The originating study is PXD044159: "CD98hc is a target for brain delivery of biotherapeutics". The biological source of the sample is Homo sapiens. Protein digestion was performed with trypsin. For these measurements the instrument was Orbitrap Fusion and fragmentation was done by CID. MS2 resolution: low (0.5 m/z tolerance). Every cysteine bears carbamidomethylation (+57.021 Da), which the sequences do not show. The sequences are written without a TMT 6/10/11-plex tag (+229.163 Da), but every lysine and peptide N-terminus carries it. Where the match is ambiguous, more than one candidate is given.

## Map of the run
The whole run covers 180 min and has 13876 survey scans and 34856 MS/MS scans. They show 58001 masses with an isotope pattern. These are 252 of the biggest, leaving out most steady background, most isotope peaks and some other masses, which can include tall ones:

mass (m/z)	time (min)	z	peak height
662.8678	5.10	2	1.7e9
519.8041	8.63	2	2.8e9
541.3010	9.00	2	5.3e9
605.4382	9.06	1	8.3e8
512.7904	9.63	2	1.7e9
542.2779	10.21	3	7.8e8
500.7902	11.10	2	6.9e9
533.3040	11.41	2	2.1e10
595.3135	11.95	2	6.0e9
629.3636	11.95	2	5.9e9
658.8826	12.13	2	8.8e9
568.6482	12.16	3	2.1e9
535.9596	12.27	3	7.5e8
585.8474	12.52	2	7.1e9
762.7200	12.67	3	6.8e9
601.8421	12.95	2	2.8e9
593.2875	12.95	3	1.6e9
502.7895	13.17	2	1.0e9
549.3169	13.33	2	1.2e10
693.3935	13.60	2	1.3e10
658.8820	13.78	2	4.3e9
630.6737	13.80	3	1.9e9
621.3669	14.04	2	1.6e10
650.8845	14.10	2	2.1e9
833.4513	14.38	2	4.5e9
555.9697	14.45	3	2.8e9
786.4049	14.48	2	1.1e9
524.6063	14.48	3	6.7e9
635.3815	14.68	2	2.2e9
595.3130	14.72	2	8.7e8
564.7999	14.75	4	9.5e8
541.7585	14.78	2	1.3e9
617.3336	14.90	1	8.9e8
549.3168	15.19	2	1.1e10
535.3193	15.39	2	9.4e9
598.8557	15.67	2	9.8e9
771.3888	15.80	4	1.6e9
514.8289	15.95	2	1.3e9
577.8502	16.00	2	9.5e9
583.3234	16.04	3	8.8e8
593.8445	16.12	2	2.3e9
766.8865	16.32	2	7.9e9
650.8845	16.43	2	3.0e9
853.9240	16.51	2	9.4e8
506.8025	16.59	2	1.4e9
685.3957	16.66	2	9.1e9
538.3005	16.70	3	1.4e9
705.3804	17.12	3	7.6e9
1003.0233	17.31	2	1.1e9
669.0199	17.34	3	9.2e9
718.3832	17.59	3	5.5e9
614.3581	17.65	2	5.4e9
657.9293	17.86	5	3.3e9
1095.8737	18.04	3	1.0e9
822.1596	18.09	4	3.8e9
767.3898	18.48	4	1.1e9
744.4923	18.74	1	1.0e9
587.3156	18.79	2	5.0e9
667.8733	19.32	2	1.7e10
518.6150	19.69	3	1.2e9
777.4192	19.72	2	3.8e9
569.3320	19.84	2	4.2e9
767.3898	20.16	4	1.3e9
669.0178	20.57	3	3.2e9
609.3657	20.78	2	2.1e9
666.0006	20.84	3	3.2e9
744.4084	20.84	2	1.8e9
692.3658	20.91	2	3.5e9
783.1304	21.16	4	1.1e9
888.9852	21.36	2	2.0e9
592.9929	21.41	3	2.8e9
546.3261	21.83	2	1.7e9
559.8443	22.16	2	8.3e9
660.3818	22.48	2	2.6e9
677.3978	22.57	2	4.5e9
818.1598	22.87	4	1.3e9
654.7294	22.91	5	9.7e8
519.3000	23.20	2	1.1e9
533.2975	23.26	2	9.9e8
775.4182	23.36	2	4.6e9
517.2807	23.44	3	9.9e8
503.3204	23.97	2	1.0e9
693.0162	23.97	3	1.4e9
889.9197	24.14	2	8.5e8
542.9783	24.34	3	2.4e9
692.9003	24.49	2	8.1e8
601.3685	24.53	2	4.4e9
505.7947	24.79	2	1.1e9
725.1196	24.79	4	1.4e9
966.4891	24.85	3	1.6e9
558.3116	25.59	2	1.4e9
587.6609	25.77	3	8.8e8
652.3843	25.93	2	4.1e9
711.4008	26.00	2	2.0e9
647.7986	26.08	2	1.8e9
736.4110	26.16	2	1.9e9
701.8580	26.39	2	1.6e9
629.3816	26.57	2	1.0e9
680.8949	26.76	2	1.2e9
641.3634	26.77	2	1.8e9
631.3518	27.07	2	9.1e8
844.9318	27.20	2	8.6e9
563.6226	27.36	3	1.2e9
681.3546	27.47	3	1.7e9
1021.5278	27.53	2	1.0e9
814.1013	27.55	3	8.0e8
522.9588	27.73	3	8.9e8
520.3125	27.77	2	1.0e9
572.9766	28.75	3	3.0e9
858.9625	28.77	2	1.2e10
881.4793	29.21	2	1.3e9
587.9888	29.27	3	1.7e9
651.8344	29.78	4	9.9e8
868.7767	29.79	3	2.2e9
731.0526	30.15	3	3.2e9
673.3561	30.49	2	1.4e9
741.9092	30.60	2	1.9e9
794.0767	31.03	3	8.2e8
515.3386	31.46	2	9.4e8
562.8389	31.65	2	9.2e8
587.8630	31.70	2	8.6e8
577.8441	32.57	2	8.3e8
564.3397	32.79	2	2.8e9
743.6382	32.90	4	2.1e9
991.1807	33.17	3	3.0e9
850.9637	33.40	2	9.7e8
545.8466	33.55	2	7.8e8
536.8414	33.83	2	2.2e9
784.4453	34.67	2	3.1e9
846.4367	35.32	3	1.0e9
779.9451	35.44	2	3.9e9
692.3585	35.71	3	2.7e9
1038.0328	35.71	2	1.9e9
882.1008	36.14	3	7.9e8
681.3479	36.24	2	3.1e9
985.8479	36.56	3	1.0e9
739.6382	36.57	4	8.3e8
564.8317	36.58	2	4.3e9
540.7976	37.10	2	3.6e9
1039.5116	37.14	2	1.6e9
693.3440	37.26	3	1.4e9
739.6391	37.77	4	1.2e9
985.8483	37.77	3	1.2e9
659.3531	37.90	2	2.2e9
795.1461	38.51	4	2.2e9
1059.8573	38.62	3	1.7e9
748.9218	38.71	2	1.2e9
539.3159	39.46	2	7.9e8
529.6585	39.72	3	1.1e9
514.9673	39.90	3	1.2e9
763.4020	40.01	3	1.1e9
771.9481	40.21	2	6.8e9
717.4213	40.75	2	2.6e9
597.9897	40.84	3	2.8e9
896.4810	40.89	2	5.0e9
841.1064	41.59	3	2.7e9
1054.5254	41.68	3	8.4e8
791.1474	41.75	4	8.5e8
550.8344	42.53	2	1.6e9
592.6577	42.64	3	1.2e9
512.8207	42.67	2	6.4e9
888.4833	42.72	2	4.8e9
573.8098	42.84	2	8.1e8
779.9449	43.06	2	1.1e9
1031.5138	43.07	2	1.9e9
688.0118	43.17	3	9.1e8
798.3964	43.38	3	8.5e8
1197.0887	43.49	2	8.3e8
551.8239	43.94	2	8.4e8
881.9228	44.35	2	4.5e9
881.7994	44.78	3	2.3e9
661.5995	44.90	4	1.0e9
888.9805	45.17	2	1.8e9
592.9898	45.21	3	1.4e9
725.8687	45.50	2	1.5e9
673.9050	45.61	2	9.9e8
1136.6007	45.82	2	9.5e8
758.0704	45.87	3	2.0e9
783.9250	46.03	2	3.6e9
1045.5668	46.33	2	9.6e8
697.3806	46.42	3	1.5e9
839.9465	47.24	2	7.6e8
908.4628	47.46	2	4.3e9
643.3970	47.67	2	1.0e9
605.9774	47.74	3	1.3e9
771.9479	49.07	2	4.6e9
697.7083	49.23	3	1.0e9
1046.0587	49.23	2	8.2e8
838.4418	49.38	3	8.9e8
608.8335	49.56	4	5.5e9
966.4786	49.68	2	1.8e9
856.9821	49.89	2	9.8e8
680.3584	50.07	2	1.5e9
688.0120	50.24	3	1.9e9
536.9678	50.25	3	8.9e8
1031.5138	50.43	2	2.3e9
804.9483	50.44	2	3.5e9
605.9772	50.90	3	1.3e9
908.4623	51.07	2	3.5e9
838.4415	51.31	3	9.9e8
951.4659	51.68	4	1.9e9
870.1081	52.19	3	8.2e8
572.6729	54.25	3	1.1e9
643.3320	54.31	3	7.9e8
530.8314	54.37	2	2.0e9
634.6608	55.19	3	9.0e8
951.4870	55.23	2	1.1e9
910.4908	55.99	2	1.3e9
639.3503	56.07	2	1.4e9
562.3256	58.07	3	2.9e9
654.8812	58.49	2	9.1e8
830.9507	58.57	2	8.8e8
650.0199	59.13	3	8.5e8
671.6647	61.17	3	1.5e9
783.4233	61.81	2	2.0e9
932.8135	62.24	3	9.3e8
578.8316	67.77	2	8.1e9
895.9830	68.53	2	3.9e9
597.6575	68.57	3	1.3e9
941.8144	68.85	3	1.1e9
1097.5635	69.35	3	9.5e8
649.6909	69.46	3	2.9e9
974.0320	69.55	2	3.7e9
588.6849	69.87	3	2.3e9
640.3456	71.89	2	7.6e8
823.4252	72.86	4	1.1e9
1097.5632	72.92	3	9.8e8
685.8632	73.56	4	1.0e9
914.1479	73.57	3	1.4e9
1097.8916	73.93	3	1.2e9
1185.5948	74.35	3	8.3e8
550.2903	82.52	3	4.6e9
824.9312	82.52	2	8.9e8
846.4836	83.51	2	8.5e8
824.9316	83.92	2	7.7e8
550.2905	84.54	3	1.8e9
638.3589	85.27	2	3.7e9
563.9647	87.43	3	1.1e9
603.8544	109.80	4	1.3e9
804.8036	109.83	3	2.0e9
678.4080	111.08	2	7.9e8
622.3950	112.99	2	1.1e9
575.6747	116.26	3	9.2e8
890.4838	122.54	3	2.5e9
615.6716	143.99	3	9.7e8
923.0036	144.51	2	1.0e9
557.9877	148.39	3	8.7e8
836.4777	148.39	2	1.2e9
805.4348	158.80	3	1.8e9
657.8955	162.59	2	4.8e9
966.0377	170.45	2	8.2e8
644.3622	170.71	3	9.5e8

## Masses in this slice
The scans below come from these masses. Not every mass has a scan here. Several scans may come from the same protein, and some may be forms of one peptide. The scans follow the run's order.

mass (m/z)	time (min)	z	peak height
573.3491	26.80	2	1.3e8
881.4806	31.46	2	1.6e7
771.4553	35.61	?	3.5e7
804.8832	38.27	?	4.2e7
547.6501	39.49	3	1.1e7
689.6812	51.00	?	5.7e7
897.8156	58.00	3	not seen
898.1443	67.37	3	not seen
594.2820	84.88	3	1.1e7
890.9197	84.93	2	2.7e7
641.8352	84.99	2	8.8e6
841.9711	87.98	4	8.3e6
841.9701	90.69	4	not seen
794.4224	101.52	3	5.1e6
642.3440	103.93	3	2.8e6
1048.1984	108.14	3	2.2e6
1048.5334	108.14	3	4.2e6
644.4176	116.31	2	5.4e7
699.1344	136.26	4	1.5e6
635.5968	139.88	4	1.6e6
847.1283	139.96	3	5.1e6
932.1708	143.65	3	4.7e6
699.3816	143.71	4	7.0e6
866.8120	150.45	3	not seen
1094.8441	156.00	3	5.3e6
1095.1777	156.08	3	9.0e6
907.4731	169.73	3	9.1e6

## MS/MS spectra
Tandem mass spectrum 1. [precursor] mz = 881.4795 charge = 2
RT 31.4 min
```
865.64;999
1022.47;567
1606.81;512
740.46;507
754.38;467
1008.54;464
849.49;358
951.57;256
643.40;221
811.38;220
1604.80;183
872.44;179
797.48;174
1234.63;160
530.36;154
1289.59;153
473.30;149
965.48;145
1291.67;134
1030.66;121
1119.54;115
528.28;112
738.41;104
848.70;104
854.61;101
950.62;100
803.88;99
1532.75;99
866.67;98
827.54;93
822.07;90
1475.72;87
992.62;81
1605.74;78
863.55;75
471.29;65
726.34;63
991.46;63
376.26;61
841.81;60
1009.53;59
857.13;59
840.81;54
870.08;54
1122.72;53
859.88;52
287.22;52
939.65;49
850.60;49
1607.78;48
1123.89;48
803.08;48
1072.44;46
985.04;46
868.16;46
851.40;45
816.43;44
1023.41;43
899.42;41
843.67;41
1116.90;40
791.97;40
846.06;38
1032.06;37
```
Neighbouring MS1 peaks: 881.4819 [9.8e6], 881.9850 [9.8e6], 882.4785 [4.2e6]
Candidate sequences:
- ENCGICRIGPK, probability 0.85
- other, probability 0.15
Protein: RING finger and CHY zinc finger domain-containing protein 1 (RCHY1, Q96PM5)
Annotated peaks:
376.26,y1
473.30,y2 or b2
530.36,y3
643.40,y4
872.44,p-H2O²⁺
1119.54,b7
1289.59,b9 or y9

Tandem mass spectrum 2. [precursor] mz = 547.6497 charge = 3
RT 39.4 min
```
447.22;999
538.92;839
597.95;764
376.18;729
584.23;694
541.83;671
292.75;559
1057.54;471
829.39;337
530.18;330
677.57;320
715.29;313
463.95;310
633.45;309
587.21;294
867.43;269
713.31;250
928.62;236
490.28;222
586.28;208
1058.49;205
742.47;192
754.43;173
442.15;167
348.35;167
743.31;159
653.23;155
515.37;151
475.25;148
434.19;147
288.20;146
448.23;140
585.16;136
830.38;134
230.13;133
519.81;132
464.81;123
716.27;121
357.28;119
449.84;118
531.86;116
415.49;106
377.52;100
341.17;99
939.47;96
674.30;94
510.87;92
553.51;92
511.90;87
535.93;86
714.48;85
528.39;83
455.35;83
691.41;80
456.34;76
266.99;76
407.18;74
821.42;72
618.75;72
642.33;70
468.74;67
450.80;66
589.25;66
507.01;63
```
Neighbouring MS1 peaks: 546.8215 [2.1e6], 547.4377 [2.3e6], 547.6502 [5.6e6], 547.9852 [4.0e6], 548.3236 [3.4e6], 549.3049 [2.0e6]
Candidate sequences:
- WGEMPPLQPK, probability 0.50
- other, probability 0.50
Protein: TATA-box binding protein associated factor 11 like protein 2 (TAF11L2, A6NLC8) (or a close relative), if the peptide is right
Annotated peaks:
376.18,y1
463.95,b6²⁺
541.83,p-H2O³⁺
633.45,b9²⁺
715.29,b4-H2O
716.27,b4-H2O iso1

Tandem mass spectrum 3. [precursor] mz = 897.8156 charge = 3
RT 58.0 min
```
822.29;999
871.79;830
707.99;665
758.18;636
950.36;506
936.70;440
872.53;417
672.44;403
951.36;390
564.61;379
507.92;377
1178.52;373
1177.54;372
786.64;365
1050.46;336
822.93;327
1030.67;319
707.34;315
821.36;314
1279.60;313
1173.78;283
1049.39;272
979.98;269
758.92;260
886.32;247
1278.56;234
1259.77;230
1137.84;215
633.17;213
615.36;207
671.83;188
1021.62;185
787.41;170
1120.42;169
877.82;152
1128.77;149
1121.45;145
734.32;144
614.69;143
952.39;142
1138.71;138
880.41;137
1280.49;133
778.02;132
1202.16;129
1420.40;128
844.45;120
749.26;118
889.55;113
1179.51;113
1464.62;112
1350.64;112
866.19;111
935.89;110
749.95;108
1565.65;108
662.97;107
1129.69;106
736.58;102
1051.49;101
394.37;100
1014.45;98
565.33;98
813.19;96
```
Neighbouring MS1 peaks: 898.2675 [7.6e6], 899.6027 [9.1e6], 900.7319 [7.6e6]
Candidate sequences:
- KAEGVALTNATGAVESTSQAGDR, probability 0.99
Protein: Protein kinase C and casein kinase substrate in neurons protein 1 (PACSIN1, Q9BY11)
Annotated peaks:
394.37,b3²⁺
507.92,b6²⁺
564.61,b7²⁺
615.36,y6-H2O or b8²⁺
633.17,y6
671.83,b9²⁺
707.34,b10²⁺
734.32,y7
758.18,b11²⁺
786.64,b12²⁺
813.19,b13-H2O²⁺
821.36,y8
822.29,b13²⁺
844.45,b4
871.79,b14²⁺
935.89,b15²⁺
950.36,y9
951.36,y9 iso1
979.98,b16²⁺
1014.45,b6
1049.39,y10
1120.42,y11
1121.45,y11 iso1
1128.77,b19-H2O²⁺
1137.84,b19²⁺
1177.54,y12
1278.56,y13

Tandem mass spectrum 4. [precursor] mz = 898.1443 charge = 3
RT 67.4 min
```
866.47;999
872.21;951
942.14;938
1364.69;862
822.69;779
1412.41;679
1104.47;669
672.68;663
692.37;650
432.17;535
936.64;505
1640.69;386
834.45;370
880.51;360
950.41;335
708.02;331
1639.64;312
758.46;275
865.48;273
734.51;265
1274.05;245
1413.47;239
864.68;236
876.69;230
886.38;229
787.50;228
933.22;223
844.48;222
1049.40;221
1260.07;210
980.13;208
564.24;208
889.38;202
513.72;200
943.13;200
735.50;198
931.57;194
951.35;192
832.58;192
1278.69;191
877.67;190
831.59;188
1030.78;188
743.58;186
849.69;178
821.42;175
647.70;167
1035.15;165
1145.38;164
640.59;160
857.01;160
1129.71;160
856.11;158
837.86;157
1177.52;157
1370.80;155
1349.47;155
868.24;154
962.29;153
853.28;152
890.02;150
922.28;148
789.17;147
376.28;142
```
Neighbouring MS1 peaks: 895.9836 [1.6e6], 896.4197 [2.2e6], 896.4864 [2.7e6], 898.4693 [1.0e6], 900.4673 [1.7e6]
Against scan 3, this peptide measures about 0.99 Da heavier. The peaks in common include that scan's b14²⁺, b16²⁺, y7, y8, y9, y10, y12 and y13.
Candidate sequences:
- KAEGVALTN[Deamidated]ATGAVESTSQAGDR, probability 0.95
Protein: Protein kinase C and casein kinase substrate in neurons protein 1 (PACSIN1, Q9BY11)
Annotated peaks:
672.68,b9²⁺
708.02,b10²⁺
734.51,y7
758.46,b11²⁺
787.50,b3
821.42,y8
822.69,b13²⁺
844.48,b4
872.21,b14²⁺
936.64,b15²⁺
950.41,y9
951.35,y9 iso1
980.13,b16²⁺
1030.78,b17²⁺
1049.40,y10
1177.52,y12
1260.07,b22²⁺
1278.69,y13
1349.47,y14

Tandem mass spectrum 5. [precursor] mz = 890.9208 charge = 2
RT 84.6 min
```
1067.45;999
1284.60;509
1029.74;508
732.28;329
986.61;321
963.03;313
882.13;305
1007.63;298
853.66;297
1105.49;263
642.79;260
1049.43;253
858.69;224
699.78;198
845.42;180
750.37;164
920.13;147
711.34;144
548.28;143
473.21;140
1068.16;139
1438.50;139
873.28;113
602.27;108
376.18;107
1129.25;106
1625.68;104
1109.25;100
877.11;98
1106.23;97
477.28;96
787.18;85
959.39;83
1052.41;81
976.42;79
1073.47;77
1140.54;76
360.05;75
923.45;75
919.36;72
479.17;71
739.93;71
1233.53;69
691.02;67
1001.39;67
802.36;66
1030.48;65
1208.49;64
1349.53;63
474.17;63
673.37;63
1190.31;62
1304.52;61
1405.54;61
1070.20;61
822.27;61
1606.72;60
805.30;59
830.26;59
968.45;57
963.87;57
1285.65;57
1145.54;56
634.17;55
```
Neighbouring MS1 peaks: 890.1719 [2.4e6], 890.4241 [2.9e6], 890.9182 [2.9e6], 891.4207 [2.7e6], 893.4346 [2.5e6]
Candidate sequences:
- LCNDLMNCVQER, probability 0.99
Protein: Protein kinase C and casein kinase substrate in neurons protein 1 (PACSIN1, Q9BY11)
Annotated peaks:
673.37,y5-H2O
732.28,b4
787.18,y6-H2O
805.30,y6
845.42,b5
882.13,p-H2O²⁺
919.36,y7-NH3
959.39,b6-NH3
976.42,b6
1049.43,y8
1073.47,b7-NH3
1233.53,b8-NH3
1349.53,b9
1438.50,y11
1606.72,b11

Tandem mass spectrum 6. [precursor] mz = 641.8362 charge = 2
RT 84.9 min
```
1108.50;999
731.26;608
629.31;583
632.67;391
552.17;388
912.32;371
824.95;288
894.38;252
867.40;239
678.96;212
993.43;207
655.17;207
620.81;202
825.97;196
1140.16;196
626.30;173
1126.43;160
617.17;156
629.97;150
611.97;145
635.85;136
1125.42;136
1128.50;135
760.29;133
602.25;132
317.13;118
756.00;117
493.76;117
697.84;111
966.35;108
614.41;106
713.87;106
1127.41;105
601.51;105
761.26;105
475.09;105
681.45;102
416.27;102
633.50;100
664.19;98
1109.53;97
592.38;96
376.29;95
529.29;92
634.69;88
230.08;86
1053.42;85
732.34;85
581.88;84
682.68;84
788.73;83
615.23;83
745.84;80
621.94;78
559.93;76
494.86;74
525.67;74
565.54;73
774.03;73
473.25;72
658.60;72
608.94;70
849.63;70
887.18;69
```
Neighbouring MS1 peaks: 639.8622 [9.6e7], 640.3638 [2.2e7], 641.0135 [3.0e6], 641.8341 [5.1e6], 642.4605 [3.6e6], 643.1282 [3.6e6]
Candidate sequences:
- SVWEYVDR, probability 0.95
Protein: Myotubularin-related protein 5 (SBF1, O95248)
Annotated peaks:
317.13,b1
416.27,b2
552.17,y4
602.25,b3
632.67,p-H2O²⁺
664.19,y5-NH3
731.26,b4
732.34,b4 iso1
867.40,y6
894.38,b5
966.35,y7
993.43,b6
1108.50,b7
1109.53,b7 iso1

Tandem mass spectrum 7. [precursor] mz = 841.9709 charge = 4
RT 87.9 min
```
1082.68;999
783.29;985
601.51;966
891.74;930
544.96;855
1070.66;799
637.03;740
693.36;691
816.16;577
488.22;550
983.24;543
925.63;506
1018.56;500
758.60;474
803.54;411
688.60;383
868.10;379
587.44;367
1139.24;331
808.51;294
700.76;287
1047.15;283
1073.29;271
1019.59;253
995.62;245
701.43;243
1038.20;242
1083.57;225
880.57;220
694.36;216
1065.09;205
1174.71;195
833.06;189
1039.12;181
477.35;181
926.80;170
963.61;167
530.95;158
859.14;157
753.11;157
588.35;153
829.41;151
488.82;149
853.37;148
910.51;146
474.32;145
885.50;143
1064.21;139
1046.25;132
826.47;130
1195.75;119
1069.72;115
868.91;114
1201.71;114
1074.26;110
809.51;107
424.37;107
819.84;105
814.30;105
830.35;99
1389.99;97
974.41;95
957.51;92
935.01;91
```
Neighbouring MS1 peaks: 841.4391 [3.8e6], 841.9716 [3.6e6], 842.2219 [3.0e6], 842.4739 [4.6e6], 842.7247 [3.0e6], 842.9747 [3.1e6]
Candidate sequences:
- KPYQLIAQDN[Deamidated]ETEKPIDSETK, probability 0.95
Protein: Excitatory amino acid transporter 1 (SLC1A3, P43003)
Annotated peaks:
424.37,b3²⁺
477.35,y2
488.22,b4²⁺
544.96,b5²⁺
587.44,b1
588.35,b1 iso1
601.51,b6²⁺
637.03,b7²⁺
688.60,y8²⁺
693.36,y4
694.36,y4 iso1
753.11,y9²⁺
758.60,b9²⁺
783.29,b14³⁺
803.54,y10²⁺
808.51,y5
809.51,y5 iso1
816.16,b10²⁺
853.37,b16³⁺
868.10,y11²⁺
880.57,b11²⁺
891.74,b17³⁺
925.63,y12²⁺
983.24,y13²⁺
995.62,b13²⁺
1018.56,y7
1019.59,y7 iso1
1047.15,y14²⁺
1070.66,b5-H2O
1082.68,y15²⁺
1139.24,y16²⁺
1195.75,y17²⁺
1201.71,b6
1389.99,y20²⁺

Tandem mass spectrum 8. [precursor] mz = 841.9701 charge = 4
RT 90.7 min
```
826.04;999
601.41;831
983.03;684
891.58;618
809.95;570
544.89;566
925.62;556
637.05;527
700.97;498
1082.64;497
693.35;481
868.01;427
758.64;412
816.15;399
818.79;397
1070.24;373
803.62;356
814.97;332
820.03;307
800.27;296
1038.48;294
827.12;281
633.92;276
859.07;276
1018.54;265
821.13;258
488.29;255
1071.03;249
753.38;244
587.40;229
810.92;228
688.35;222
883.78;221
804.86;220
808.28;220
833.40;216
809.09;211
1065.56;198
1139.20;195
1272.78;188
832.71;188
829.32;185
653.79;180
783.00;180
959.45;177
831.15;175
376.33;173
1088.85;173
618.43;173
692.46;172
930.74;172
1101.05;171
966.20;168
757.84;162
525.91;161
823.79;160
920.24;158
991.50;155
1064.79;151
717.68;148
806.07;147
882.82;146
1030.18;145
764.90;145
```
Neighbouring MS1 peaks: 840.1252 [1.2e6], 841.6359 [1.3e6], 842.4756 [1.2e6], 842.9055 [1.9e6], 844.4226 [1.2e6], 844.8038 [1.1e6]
The same precursor as scan 7, but 3 min later. Shared peaks include that scan's y5, y7, y10²⁺, y11²⁺, y12²⁺, y13²⁺, y15²⁺ and y16²⁺.
Candidate sequences:
- KPYQLIAQDN[Deamidated]ETEKPIDSETK, probability 0.98
Protein: Excitatory amino acid transporter 1 (SLC1A3, P43003)
Annotated peaks:
376.33,y1
488.29,b4²⁺
544.89,b5²⁺
587.40,b1
601.41,b6²⁺
637.05,b7²⁺
693.35,y4
700.97,b8²⁺
758.64,b9²⁺
803.62,y10²⁺
808.28,y5
816.15,b10²⁺
868.01,y11²⁺
891.58,b17³⁺
925.62,y12²⁺
983.03,y13²⁺
1018.54,y7
1082.64,y15²⁺
1088.85,b5
1139.20,y16²⁺
1272.78,b7

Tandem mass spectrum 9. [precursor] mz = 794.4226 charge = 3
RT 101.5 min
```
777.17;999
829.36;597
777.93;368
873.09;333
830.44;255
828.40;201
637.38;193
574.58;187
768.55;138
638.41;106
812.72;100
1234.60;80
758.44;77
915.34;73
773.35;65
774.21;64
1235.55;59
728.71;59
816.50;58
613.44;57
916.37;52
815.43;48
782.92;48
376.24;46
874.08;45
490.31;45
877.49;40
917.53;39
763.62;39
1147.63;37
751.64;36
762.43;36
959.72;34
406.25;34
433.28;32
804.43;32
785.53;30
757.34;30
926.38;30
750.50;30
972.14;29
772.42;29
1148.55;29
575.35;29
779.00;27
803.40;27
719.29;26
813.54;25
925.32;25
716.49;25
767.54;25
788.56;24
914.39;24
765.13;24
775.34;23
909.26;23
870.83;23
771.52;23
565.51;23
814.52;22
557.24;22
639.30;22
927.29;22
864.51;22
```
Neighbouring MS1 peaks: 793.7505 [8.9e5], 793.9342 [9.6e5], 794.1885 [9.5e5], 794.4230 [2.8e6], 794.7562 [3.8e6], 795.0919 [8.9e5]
Candidate sequences:
- Q[Deamidated]GQDVAPPPNPGDQIFNK, probability 0.45
- QGQ[Deamidated]DVAPPPNPGDQIFNK, probability 0.20
- QGQDVAPPPN[Deamidated]PGDQIFNK, probability 0.20
- other, probability 0.15
Protein: Microtubule-associated protein RP/EB family member 3 (MAPRE3, Q9UPY8)
Annotated peaks (top candidate):
376.24,y1
490.31,y2
574.58,y8²⁺
637.38,y3
638.41,y3 iso1
750.50,y4
758.44,b5
777.17,y12²⁺
812.72,y13²⁺
829.36,b6
830.44,b6 iso1
873.09,b15²⁺
926.38,b7
927.29,b7 iso1
1147.63,y8
1148.55,y8 iso1
1234.60,b10
1235.55,b10 iso1

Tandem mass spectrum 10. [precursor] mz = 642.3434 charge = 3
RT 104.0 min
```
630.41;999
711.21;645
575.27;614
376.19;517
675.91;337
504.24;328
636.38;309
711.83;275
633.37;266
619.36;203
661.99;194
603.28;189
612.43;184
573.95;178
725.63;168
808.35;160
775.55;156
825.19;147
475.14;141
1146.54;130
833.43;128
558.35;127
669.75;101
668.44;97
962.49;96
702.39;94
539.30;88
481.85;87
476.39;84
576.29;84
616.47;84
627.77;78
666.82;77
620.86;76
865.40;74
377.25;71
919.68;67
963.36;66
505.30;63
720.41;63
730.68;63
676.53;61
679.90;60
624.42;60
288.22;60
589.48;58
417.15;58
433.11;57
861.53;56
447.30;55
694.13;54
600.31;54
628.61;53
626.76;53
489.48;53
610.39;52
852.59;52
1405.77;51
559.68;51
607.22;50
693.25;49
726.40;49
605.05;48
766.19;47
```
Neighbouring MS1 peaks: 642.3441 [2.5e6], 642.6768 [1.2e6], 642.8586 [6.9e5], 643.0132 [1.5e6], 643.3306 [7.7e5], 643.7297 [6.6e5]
Candidate sequences:
- VNNYIEDCIAQK, probability 0.99
Protein: Vacuolar protein sorting-associated protein 33A (VPS33A, Q96AX1)
Annotated peaks:
288.22,y3²⁺
376.19,y1
377.25,y1 iso1
481.85,b6²⁺
504.24,y2
505.30,y2 iso1
539.30,b7²⁺ or b3-H2O
558.35,y3-NH3
575.27,y3
576.29,y3 iso1
603.28,y8²⁺
610.39,b8-H2O²⁺
619.36,b8²⁺
636.38,p-H2O³⁺
666.82,b9-H2O²⁺
675.91,b9²⁺
702.39,b10-H2O²⁺ or b4-H2O
711.21,b10²⁺
720.41,b4
775.55,b11²⁺
833.43,b5
962.49,b6

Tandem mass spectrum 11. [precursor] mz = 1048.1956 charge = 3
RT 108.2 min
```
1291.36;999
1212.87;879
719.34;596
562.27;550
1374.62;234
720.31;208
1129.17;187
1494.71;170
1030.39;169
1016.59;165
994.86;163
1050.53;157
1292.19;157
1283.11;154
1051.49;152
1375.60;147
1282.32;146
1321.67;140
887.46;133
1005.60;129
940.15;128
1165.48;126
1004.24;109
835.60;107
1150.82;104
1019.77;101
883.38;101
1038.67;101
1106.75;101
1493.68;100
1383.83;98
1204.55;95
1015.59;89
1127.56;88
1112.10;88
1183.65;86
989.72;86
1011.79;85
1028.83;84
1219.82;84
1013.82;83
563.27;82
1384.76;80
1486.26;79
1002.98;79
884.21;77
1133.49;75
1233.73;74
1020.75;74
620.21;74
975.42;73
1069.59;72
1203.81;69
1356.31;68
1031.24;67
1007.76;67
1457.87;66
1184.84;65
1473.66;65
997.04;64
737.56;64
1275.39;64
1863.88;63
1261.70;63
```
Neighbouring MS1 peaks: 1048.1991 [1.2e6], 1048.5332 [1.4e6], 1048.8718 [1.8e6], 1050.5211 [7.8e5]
Candidate sequences:
- FNIDGNNERPSPPPNVDYPLDGEK, probability 0.99
Protein: Actin-related protein 10 (ACTR10, Q9NZ32)
Annotated peaks:
562.27,y3
563.27,y3 iso1
719.34,b4
720.31,b4 iso1
737.56,b11²⁺
835.60,y13²⁺
883.38,b14²⁺
887.46,y6
940.15,b15²⁺
989.72,b16²⁺
1005.60,y16²⁺
1050.53,y7
1127.56,y18²⁺
1133.49,b8
1165.48,y8
1212.87,y20²⁺
1233.73,b20²⁺
1291.36,b21²⁺
1374.62,y23-H2O²⁺
1383.83,y23²⁺
1473.66,b11

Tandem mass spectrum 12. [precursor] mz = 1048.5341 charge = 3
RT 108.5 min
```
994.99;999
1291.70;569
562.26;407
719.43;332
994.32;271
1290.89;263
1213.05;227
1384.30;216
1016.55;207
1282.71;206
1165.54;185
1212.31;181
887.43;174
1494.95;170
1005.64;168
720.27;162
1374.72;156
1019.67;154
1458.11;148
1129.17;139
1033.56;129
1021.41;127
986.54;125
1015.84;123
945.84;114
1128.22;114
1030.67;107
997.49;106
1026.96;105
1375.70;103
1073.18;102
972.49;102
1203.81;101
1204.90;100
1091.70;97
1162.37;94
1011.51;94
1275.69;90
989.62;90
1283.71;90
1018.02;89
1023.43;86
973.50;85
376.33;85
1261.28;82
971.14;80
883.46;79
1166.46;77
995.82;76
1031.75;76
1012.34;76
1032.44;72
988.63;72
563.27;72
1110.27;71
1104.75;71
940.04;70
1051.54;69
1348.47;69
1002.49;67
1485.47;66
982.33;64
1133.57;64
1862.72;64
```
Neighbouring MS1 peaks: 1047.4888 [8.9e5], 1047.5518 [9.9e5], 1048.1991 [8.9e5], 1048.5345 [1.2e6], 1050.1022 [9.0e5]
Candidate sequences:
- FNIDGNNERPSPPPNVDYPLDGEK with an M+1 precursor, probability 0.55
- FNIDGNN[Deamidated]ERPSPPPNVDYPLDGEK, probability 0.10
- other, probability 0.35
Protein: Actin-related protein 10 (ACTR10, Q9NZ32), if the peptide is right
Annotated peaks (top candidate):
376.33,y1
562.26,y3
563.27,y3 iso1
719.43,b4
720.27,b4 iso1
887.43,y6
940.04,b15²⁺
986.54,b7-H2O
989.62,b16²⁺
1005.64,y16²⁺
1032.44,y7-H2O
1033.56,y7-NH3
1133.57,b8
1165.54,y8
1166.46,y8 iso1
1213.05,y20²⁺
1261.28,y21-H2O²⁺
1290.89,b21²⁺
1374.72,y23-H2O²⁺
1384.30,b23²⁺

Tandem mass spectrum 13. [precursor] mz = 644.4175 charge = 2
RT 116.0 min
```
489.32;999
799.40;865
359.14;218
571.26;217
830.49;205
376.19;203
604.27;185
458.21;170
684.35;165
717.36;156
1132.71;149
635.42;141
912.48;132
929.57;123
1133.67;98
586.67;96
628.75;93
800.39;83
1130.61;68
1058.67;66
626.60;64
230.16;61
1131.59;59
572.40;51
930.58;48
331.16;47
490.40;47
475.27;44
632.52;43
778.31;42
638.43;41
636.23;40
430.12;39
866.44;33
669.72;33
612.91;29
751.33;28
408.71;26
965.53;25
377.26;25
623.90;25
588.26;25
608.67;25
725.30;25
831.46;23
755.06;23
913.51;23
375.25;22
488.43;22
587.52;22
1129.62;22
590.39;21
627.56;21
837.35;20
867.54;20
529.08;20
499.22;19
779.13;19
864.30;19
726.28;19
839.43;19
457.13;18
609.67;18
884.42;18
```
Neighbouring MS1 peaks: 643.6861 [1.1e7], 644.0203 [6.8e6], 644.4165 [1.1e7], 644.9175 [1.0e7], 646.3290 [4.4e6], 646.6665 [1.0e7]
Candidate sequences:
- EVLLDIK, probability 0.98
Protein: Protein kinase C and casein kinase substrate in neurons protein 1 (PACSIN1, Q9BY11)
Annotated peaks:
331.16,a1
359.14,b1
376.19,y1
377.26,y1 iso1
430.12,a2
458.21,b2
489.32,y2
490.40,y2 iso1
571.26,b3
572.40,b3 iso1
604.27,y3
635.42,p-H2O²⁺
684.35,b4
717.36,y4
799.40,b5
800.39,b5 iso1
830.49,y5
831.46,y5 iso1
912.48,b6
913.51,b6 iso1
929.57,y6
930.58,y6 iso1

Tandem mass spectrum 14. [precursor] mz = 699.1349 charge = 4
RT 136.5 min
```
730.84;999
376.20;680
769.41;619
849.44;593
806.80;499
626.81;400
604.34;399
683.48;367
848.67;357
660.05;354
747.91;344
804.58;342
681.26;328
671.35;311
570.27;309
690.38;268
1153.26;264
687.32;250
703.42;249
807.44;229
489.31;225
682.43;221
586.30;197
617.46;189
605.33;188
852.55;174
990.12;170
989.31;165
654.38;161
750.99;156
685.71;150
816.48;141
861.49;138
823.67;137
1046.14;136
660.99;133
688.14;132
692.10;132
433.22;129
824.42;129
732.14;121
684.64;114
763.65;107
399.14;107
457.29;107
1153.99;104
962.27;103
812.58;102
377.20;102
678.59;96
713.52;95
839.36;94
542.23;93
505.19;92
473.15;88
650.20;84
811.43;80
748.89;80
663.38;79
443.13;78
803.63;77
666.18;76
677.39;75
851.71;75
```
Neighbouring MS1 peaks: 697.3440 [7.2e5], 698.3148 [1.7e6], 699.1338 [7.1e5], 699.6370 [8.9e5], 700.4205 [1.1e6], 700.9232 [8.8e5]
Candidate sequences:
- NGGHETDAQILELNQQLVDLK, probability 0.99
Protein: Microtubule-associated protein RP/EB family member 3 (MAPRE3, Q9UPY8)
Annotated peaks:
376.20,y1
377.20,y1 iso1
489.31,y2
570.27,b9²⁺
586.30,y3-H2O
604.34,y3
605.33,y3 iso1
626.81,b10²⁺
683.48,b11²⁺
703.42,y4
747.91,b12²⁺
804.58,b13²⁺
807.44,b6-H2O
816.48,y5
852.55,b14-H2O²⁺
861.49,b14²⁺
989.31,b16²⁺
1046.14,b17²⁺
1153.26,b19²⁺

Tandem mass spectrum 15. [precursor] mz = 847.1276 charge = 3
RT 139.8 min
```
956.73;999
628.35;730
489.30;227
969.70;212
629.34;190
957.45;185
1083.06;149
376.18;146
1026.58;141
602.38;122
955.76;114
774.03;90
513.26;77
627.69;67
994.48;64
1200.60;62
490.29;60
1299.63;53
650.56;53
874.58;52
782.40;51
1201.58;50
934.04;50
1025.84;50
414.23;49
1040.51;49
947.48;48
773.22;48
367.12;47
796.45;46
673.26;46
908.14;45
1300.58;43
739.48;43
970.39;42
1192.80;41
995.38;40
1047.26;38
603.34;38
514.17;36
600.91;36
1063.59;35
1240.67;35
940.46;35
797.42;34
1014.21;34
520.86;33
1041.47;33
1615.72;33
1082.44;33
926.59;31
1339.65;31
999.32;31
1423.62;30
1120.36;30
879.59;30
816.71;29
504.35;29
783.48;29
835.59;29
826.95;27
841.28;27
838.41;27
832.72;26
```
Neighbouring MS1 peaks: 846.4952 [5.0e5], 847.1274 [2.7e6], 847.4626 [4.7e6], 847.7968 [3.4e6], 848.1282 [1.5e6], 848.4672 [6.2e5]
Candidate sequences:
- ALVDPGPDFVVCDEGHILK, probability 0.99
Protein: Transcriptional regulator ATRX (ATRX, P46100)
Annotated peaks:
376.18,y1
414.23,b2
489.30,y2
490.29,y2 iso1
513.26,b3
520.86,y7²⁺
600.91,y8²⁺
602.38,y3
603.34,y3 iso1
628.35,b4
629.34,b4 iso1
739.48,y4
782.40,b6
783.48,b6 iso1
796.45,y5
908.14,y14²⁺
956.73,y15²⁺
969.70,b16²⁺
994.48,b8
995.38,b8 iso1
1040.51,y7
1041.47,y7 iso1
1063.59,y17²⁺
1082.44,b18²⁺
1200.60,y8
1201.58,y8 iso1
1240.67,b10
1299.63,y9
1300.58,y9 iso1
1339.65,b11

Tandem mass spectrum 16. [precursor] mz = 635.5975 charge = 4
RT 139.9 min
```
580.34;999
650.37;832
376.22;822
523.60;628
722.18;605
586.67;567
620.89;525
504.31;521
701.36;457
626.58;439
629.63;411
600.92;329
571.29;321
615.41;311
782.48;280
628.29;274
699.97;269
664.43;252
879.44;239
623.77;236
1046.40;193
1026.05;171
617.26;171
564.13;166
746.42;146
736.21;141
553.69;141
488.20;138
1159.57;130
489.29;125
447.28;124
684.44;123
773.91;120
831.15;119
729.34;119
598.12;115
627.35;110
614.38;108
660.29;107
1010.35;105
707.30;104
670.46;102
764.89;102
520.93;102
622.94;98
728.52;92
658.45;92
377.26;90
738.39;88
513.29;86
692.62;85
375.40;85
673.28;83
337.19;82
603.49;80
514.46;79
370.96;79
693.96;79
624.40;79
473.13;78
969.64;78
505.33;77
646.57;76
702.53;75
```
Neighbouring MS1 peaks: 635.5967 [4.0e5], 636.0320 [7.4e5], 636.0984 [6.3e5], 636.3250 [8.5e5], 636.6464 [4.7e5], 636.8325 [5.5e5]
Same neutral mass as scan 15, in a different charge state and at about the same time. The peaks in common include that scan's b3, b4, b6, b16²⁺, y1, y7²⁺ and y8²⁺.
Candidate sequences:
- ALVDPGPDFVVCDEGHILK, probability 0.99
Protein: Transcriptional regulator ATRX (ATRX, P46100)
Annotated peaks:
376.22,y1
377.26,y1 iso1
513.29,b3
520.93,y7²⁺
571.29,b9²⁺
586.67,y13³⁺
600.92,y8²⁺
620.89,b10²⁺
628.29,b4
650.37,y9²⁺
670.46,b11²⁺
699.97,y10²⁺
707.30,b5-H2O
773.91,y11²⁺
782.48,b6
831.15,y12²⁺
879.44,b7 or y13²⁺
969.64,b16²⁺
1026.05,b17²⁺

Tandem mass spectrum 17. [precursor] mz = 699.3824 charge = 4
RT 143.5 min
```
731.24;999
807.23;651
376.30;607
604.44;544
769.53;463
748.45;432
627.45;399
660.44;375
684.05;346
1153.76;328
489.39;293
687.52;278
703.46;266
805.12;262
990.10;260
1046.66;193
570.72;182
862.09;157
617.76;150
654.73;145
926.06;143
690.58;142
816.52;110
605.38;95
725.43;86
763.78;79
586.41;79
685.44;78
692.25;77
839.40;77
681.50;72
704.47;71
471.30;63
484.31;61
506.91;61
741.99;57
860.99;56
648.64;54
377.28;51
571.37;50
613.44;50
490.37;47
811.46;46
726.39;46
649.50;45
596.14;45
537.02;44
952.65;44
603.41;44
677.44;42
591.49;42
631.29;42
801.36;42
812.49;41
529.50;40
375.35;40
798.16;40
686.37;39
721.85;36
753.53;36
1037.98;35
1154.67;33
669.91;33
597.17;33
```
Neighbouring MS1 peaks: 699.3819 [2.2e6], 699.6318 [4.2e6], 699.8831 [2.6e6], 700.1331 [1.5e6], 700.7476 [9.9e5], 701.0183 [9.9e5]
Against scan 14, the neutral mass is about 0.99 Da heavier. The peaks in common include scan 14's b9²⁺, b19²⁺, y1, y2, y3, y4 and y5.
Candidate sequences:
- N[Deamidated]GGHETDAQILELNQQLVDLK, probability 0.95
Protein: Microtubule-associated protein RP/EB family member 3 (MAPRE3, Q9UPY8)
Annotated peaks:
376.30,y1
377.28,y1 iso1
489.39,y2
490.37,y2 iso1
570.72,b9²⁺
586.41,y3-H2O
604.44,y3
605.38,y3 iso1
627.45,b10²⁺
684.05,b11²⁺
685.44,y4-H2O
686.37,y4-H2O iso1
703.46,y4
704.47,y4 iso1
725.43,b5
726.39,b5 iso1
748.45,b12²⁺
805.12,b13²⁺
816.52,y5
862.09,b14²⁺
926.06,b15²⁺
990.10,b16²⁺
1046.66,b17²⁺
1153.76,b19²⁺

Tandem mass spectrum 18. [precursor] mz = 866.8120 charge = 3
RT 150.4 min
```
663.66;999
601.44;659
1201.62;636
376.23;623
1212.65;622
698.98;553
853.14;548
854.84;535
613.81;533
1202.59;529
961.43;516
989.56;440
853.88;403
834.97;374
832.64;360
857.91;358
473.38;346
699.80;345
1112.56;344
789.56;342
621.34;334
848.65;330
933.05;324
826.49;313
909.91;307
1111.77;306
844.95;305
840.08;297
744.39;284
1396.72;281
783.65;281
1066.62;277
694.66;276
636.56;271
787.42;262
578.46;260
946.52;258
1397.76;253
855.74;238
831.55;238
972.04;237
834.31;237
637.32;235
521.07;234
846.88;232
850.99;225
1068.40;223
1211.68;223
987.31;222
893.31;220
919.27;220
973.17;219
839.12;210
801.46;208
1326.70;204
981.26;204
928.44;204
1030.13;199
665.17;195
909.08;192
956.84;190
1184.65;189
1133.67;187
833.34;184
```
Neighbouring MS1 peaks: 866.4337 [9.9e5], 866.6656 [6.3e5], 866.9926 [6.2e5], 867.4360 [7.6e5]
Candidate sequences:
- GVIDLAEVEAVAPGTPTM[Oxidation]GAPK with an M+1 precursor, probability 0.50
- GVIDLAEVEAVAPGTP[Oxidation]TMGAPK with an M+1 precursor, probability 0.25
- GVIDLAEVEAVAP[Oxidation]GTPTMGAPK with an M+1 precursor, probability 0.10
Protein: Myotubularin-related protein 5 (SBF1, O95248)
Annotated peaks (top candidate):
376.23,y1
473.38,y2
601.44,y4
663.66,b11²⁺
698.98,b12²⁺
826.49,b15²⁺
831.55,y6-H2O
928.44,y7-H2O
946.52,y7
1111.77,b21²⁺
1184.65,y10-NH3
1201.62,y10
1202.59,y10 iso1
1396.72,b12
1397.76,b12 iso1

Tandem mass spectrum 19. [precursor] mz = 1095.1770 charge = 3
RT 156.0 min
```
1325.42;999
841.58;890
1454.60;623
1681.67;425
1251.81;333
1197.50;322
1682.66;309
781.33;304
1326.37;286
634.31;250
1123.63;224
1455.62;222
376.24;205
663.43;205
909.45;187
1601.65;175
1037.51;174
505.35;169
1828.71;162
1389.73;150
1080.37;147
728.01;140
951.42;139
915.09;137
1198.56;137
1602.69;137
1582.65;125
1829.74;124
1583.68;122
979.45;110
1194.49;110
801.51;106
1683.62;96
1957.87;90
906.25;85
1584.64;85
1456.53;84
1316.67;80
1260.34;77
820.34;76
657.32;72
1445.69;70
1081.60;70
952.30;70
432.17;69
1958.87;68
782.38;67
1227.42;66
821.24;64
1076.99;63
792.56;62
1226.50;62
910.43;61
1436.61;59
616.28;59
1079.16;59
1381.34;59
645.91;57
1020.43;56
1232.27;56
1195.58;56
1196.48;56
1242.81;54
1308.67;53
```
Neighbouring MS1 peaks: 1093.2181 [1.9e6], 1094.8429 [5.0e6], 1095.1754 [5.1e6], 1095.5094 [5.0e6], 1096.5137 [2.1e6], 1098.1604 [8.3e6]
Candidate sequences:
- TTPQYMEN[Deamidated]MEQVFEQCQQFEEK, probability 0.60
- TTPQYMENMEQVFEQCQQFEEK with an M+1 precursor, probability 0.15
- TTPQYMENMEQVFEQ[Deamidated]CQQFEEK, probability 0.10
Protein: Protein kinase C and casein kinase substrate in neurons protein 1 (PACSIN1, Q9BY11)
Annotated peaks (top candidate):
376.24,y1
432.17,b2
505.35,y2
616.28,y3-H2O
634.31,y3
657.32,b4
663.43,y8²⁺
728.01,y9²⁺
781.33,y4
782.38,y4 iso1
801.51,y10²⁺
820.34,b5
841.58,b12²⁺
909.45,y5
910.43,y5 iso1
915.09,y12²⁺
951.42,b6
952.30,b6 iso1
979.45,y13²⁺
1020.43,y6-NH3
1037.51,y6
1080.37,b7
1197.50,y7
1198.56,y7 iso1
1251.81,b18²⁺
1316.67,b19-H2O²⁺
1325.42,y8 or b19²⁺
1436.61,y9-H2O
1445.69,b21-H2O²⁺
1454.60,y9
1601.65,y10
1602.69,y10 iso1
1828.71,y12
1957.87,y13

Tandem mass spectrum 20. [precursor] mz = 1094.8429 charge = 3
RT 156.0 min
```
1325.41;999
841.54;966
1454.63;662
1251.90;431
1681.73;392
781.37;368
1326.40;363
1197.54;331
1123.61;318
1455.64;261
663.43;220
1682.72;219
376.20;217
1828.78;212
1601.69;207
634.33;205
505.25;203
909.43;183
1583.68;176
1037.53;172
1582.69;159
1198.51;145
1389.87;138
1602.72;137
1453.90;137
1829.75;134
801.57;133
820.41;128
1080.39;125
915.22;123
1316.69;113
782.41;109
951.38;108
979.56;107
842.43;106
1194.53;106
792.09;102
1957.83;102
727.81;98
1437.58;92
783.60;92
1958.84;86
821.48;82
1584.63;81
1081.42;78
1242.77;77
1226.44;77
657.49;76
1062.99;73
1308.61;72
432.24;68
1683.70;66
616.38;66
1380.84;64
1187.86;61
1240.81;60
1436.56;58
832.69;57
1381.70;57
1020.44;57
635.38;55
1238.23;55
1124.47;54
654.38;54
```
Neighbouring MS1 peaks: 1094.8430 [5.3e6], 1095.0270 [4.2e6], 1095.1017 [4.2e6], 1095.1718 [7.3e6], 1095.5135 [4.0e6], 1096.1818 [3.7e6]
Candidate sequences:
- TTPQYMENMEQVFEQCQQFEEK, probability 0.99
Protein: Protein kinase C and casein kinase substrate in neurons protein 1 (PACSIN1, Q9BY11)
Annotated peaks:
376.20,y1
432.24,b2
505.25,y2
616.38,y3-H2O
634.33,y3
635.38,y3 iso1
657.49,b4
663.43,y8²⁺ or b9²⁺
727.81,y9²⁺ or b10²⁺
781.37,y4
782.41,y4 iso1
792.09,b11²⁺
801.57,y10²⁺
820.41,b5
821.48,b5 iso1
841.54,b12²⁺
909.43,y5
915.22,y12²⁺ or b13²⁺
951.38,b6
979.56,y13²⁺ or b14²⁺
1020.44,y6-NH3
1037.53,y6
1080.39,b7
1081.42,b7 iso1
1123.61,b16²⁺
1194.53,b8
1197.54,y7
1198.51,y7 iso1
1242.77,b18-H2O²⁺
1251.90,b18²⁺
1380.84,b20-H2O²⁺
1389.87,b20²⁺
1437.58,b10-NH3 or y9-NH3
1453.90,b21²⁺
1454.63,y9 or b10
1582.69,b11
1583.68,y10-H2O
1601.69,y10
1602.72,y10 iso1
1681.73,b12
1682.72,b12 iso1
1828.78,y12 or b13
1957.83,y13 or b14

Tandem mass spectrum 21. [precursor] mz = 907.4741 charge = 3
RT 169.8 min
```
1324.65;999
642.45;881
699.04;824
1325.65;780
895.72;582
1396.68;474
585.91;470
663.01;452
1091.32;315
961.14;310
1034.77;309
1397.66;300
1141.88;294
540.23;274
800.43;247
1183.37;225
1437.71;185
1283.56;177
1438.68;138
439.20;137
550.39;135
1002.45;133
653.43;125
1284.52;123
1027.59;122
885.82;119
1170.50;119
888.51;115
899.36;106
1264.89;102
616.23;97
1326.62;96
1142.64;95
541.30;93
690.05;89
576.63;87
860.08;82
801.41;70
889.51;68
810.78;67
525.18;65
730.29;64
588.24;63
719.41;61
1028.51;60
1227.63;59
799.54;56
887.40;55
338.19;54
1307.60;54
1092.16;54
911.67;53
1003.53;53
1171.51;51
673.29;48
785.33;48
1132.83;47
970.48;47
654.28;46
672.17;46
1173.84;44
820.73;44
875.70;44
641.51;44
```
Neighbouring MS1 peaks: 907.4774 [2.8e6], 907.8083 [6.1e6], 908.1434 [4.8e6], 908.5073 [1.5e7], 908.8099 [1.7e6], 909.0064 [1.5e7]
Candidate sequences:
- EEGAGGSAGGPALLPAEGAVFLTTYR, probability 0.99
Protein: Myotubularin-related protein 5 (SBF1, O95248)
Annotated peaks:
338.19,y2
439.20,y3
540.23,y4
541.30,y4 iso1
550.39,b11²⁺
585.91,b12²⁺
616.23,b4
642.45,b13²⁺
653.43,y5
654.28,y5 iso1
663.01,y12²⁺
673.29,b5
690.05,b14-H2O²⁺
699.04,b14²⁺
719.41,y13²⁺
730.29,b6
800.43,y6
801.41,y6 iso1
860.08,y16²⁺
888.51,y17²⁺ or b8
899.36,y7
911.67,b19²⁺
961.14,b20²⁺
970.48,y8
1002.45,b10
1003.53,b10 iso1
1027.59,y9
1028.51,y9 iso1
1034.77,b21²⁺
1091.32,b22²⁺
1141.88,b23²⁺
1170.50,b12
1171.51,b12 iso1
1183.37,b24-H2O²⁺
1227.63,y11
1264.89,b25-H2O²⁺
1283.56,b13
1284.52,b13 iso1
1307.60,y12-NH3
1324.65,y12
1325.65,y12 iso1
1396.68,b14
1397.66,b14 iso1
1437.71,y13
1438.68,y13 iso1

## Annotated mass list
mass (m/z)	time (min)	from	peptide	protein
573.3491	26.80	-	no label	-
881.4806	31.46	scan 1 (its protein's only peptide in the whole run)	ENCGICRIGPK	RCHY1 (rests on one peptide)
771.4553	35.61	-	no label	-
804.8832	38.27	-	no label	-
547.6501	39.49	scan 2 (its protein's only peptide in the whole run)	WGEMPPLQPK (uncertain)	TAF11L2 (or a close relative), if the peptide is right (rests on one peptide)
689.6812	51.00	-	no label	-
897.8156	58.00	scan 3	KAEGVALTNATGAVESTSQAGDR	PACSIN1
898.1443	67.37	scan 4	KAEGVALTN[Deamidated]ATGAVESTSQAGDR	PACSIN1
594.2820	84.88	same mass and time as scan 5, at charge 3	LCNDLMNCVQER	PACSIN1
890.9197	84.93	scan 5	LCNDLMNCVQER	PACSIN1
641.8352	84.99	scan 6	SVWEYVDR	SBF1
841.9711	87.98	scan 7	KPYQLIAQDN[Deamidated]ETEKPIDSETK	SLC1A3
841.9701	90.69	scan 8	KPYQLIAQDN[Deamidated]ETEKPIDSETK	SLC1A3
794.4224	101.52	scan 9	Q[Deamidated]GQDVAPPPNPGDQIFNK (site uncertain)	MAPRE3
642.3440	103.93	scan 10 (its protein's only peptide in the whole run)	VNNYIEDCIAQK	VPS33A (rests on one peptide)
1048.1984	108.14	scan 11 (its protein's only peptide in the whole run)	FNIDGNNERPSPPPNVDYPLDGEK	ACTR10 (rests on one peptide)
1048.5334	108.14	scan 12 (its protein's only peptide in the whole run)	FNIDGNNERPSPPPNVDYPLDGEK with an M+1 precursor (uncertain)	ACTR10, if the peptide is right (rests on one peptide)
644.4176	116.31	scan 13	EVLLDIK	PACSIN1
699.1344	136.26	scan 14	NGGHETDAQILELNQQLVDLK	MAPRE3
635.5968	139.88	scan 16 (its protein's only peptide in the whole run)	ALVDPGPDFVVCDEGHILK	ATRX (rests on one peptide)
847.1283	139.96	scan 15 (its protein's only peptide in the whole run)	ALVDPGPDFVVCDEGHILK	ATRX (rests on one peptide)
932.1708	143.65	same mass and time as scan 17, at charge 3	N[Deamidated]GGHETDAQILELNQQLVDLK	MAPRE3
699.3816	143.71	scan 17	N[Deamidated]GGHETDAQILELNQQLVDLK	MAPRE3
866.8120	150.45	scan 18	GVIDLAEVEAVAPGTPTM[Oxidation]GAPK with an M+1 precursor (site uncertain)	SBF1
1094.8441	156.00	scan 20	TTPQYMENMEQVFEQCQQFEEK	PACSIN1
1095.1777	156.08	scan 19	TTPQYMEN[Deamidated]MEQVFEQCQQFEEK (modification uncertain)	PACSIN1
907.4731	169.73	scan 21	EEGAGGSAGGPALLPAEGAVFLTTYR	SBF1

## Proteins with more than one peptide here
- Scans 3, 4, 5, 13, 19 and 20: 4 peptides of Protein kinase C and casein kinase substrate in neurons protein 1 (PACSIN1, Q9BY11). These scans cover residues 38-49, 219-240, 247-253 and 322-344 of its 444 residues.
- Scans 6, 18 and 21: 3 peptides of Myotubularin-related protein 5 (SBF1, O95248). These scans cover residues 911-936, 1553-1560 and 1806-1827 of its 1868 residues.
- Scans 9, 14 and 17: 2 peptides of Microtubule-associated protein RP/EB family member 3 (MAPRE3, Q9UPY8). These scans cover residues 131-148 and 193-213 of its 281 residues.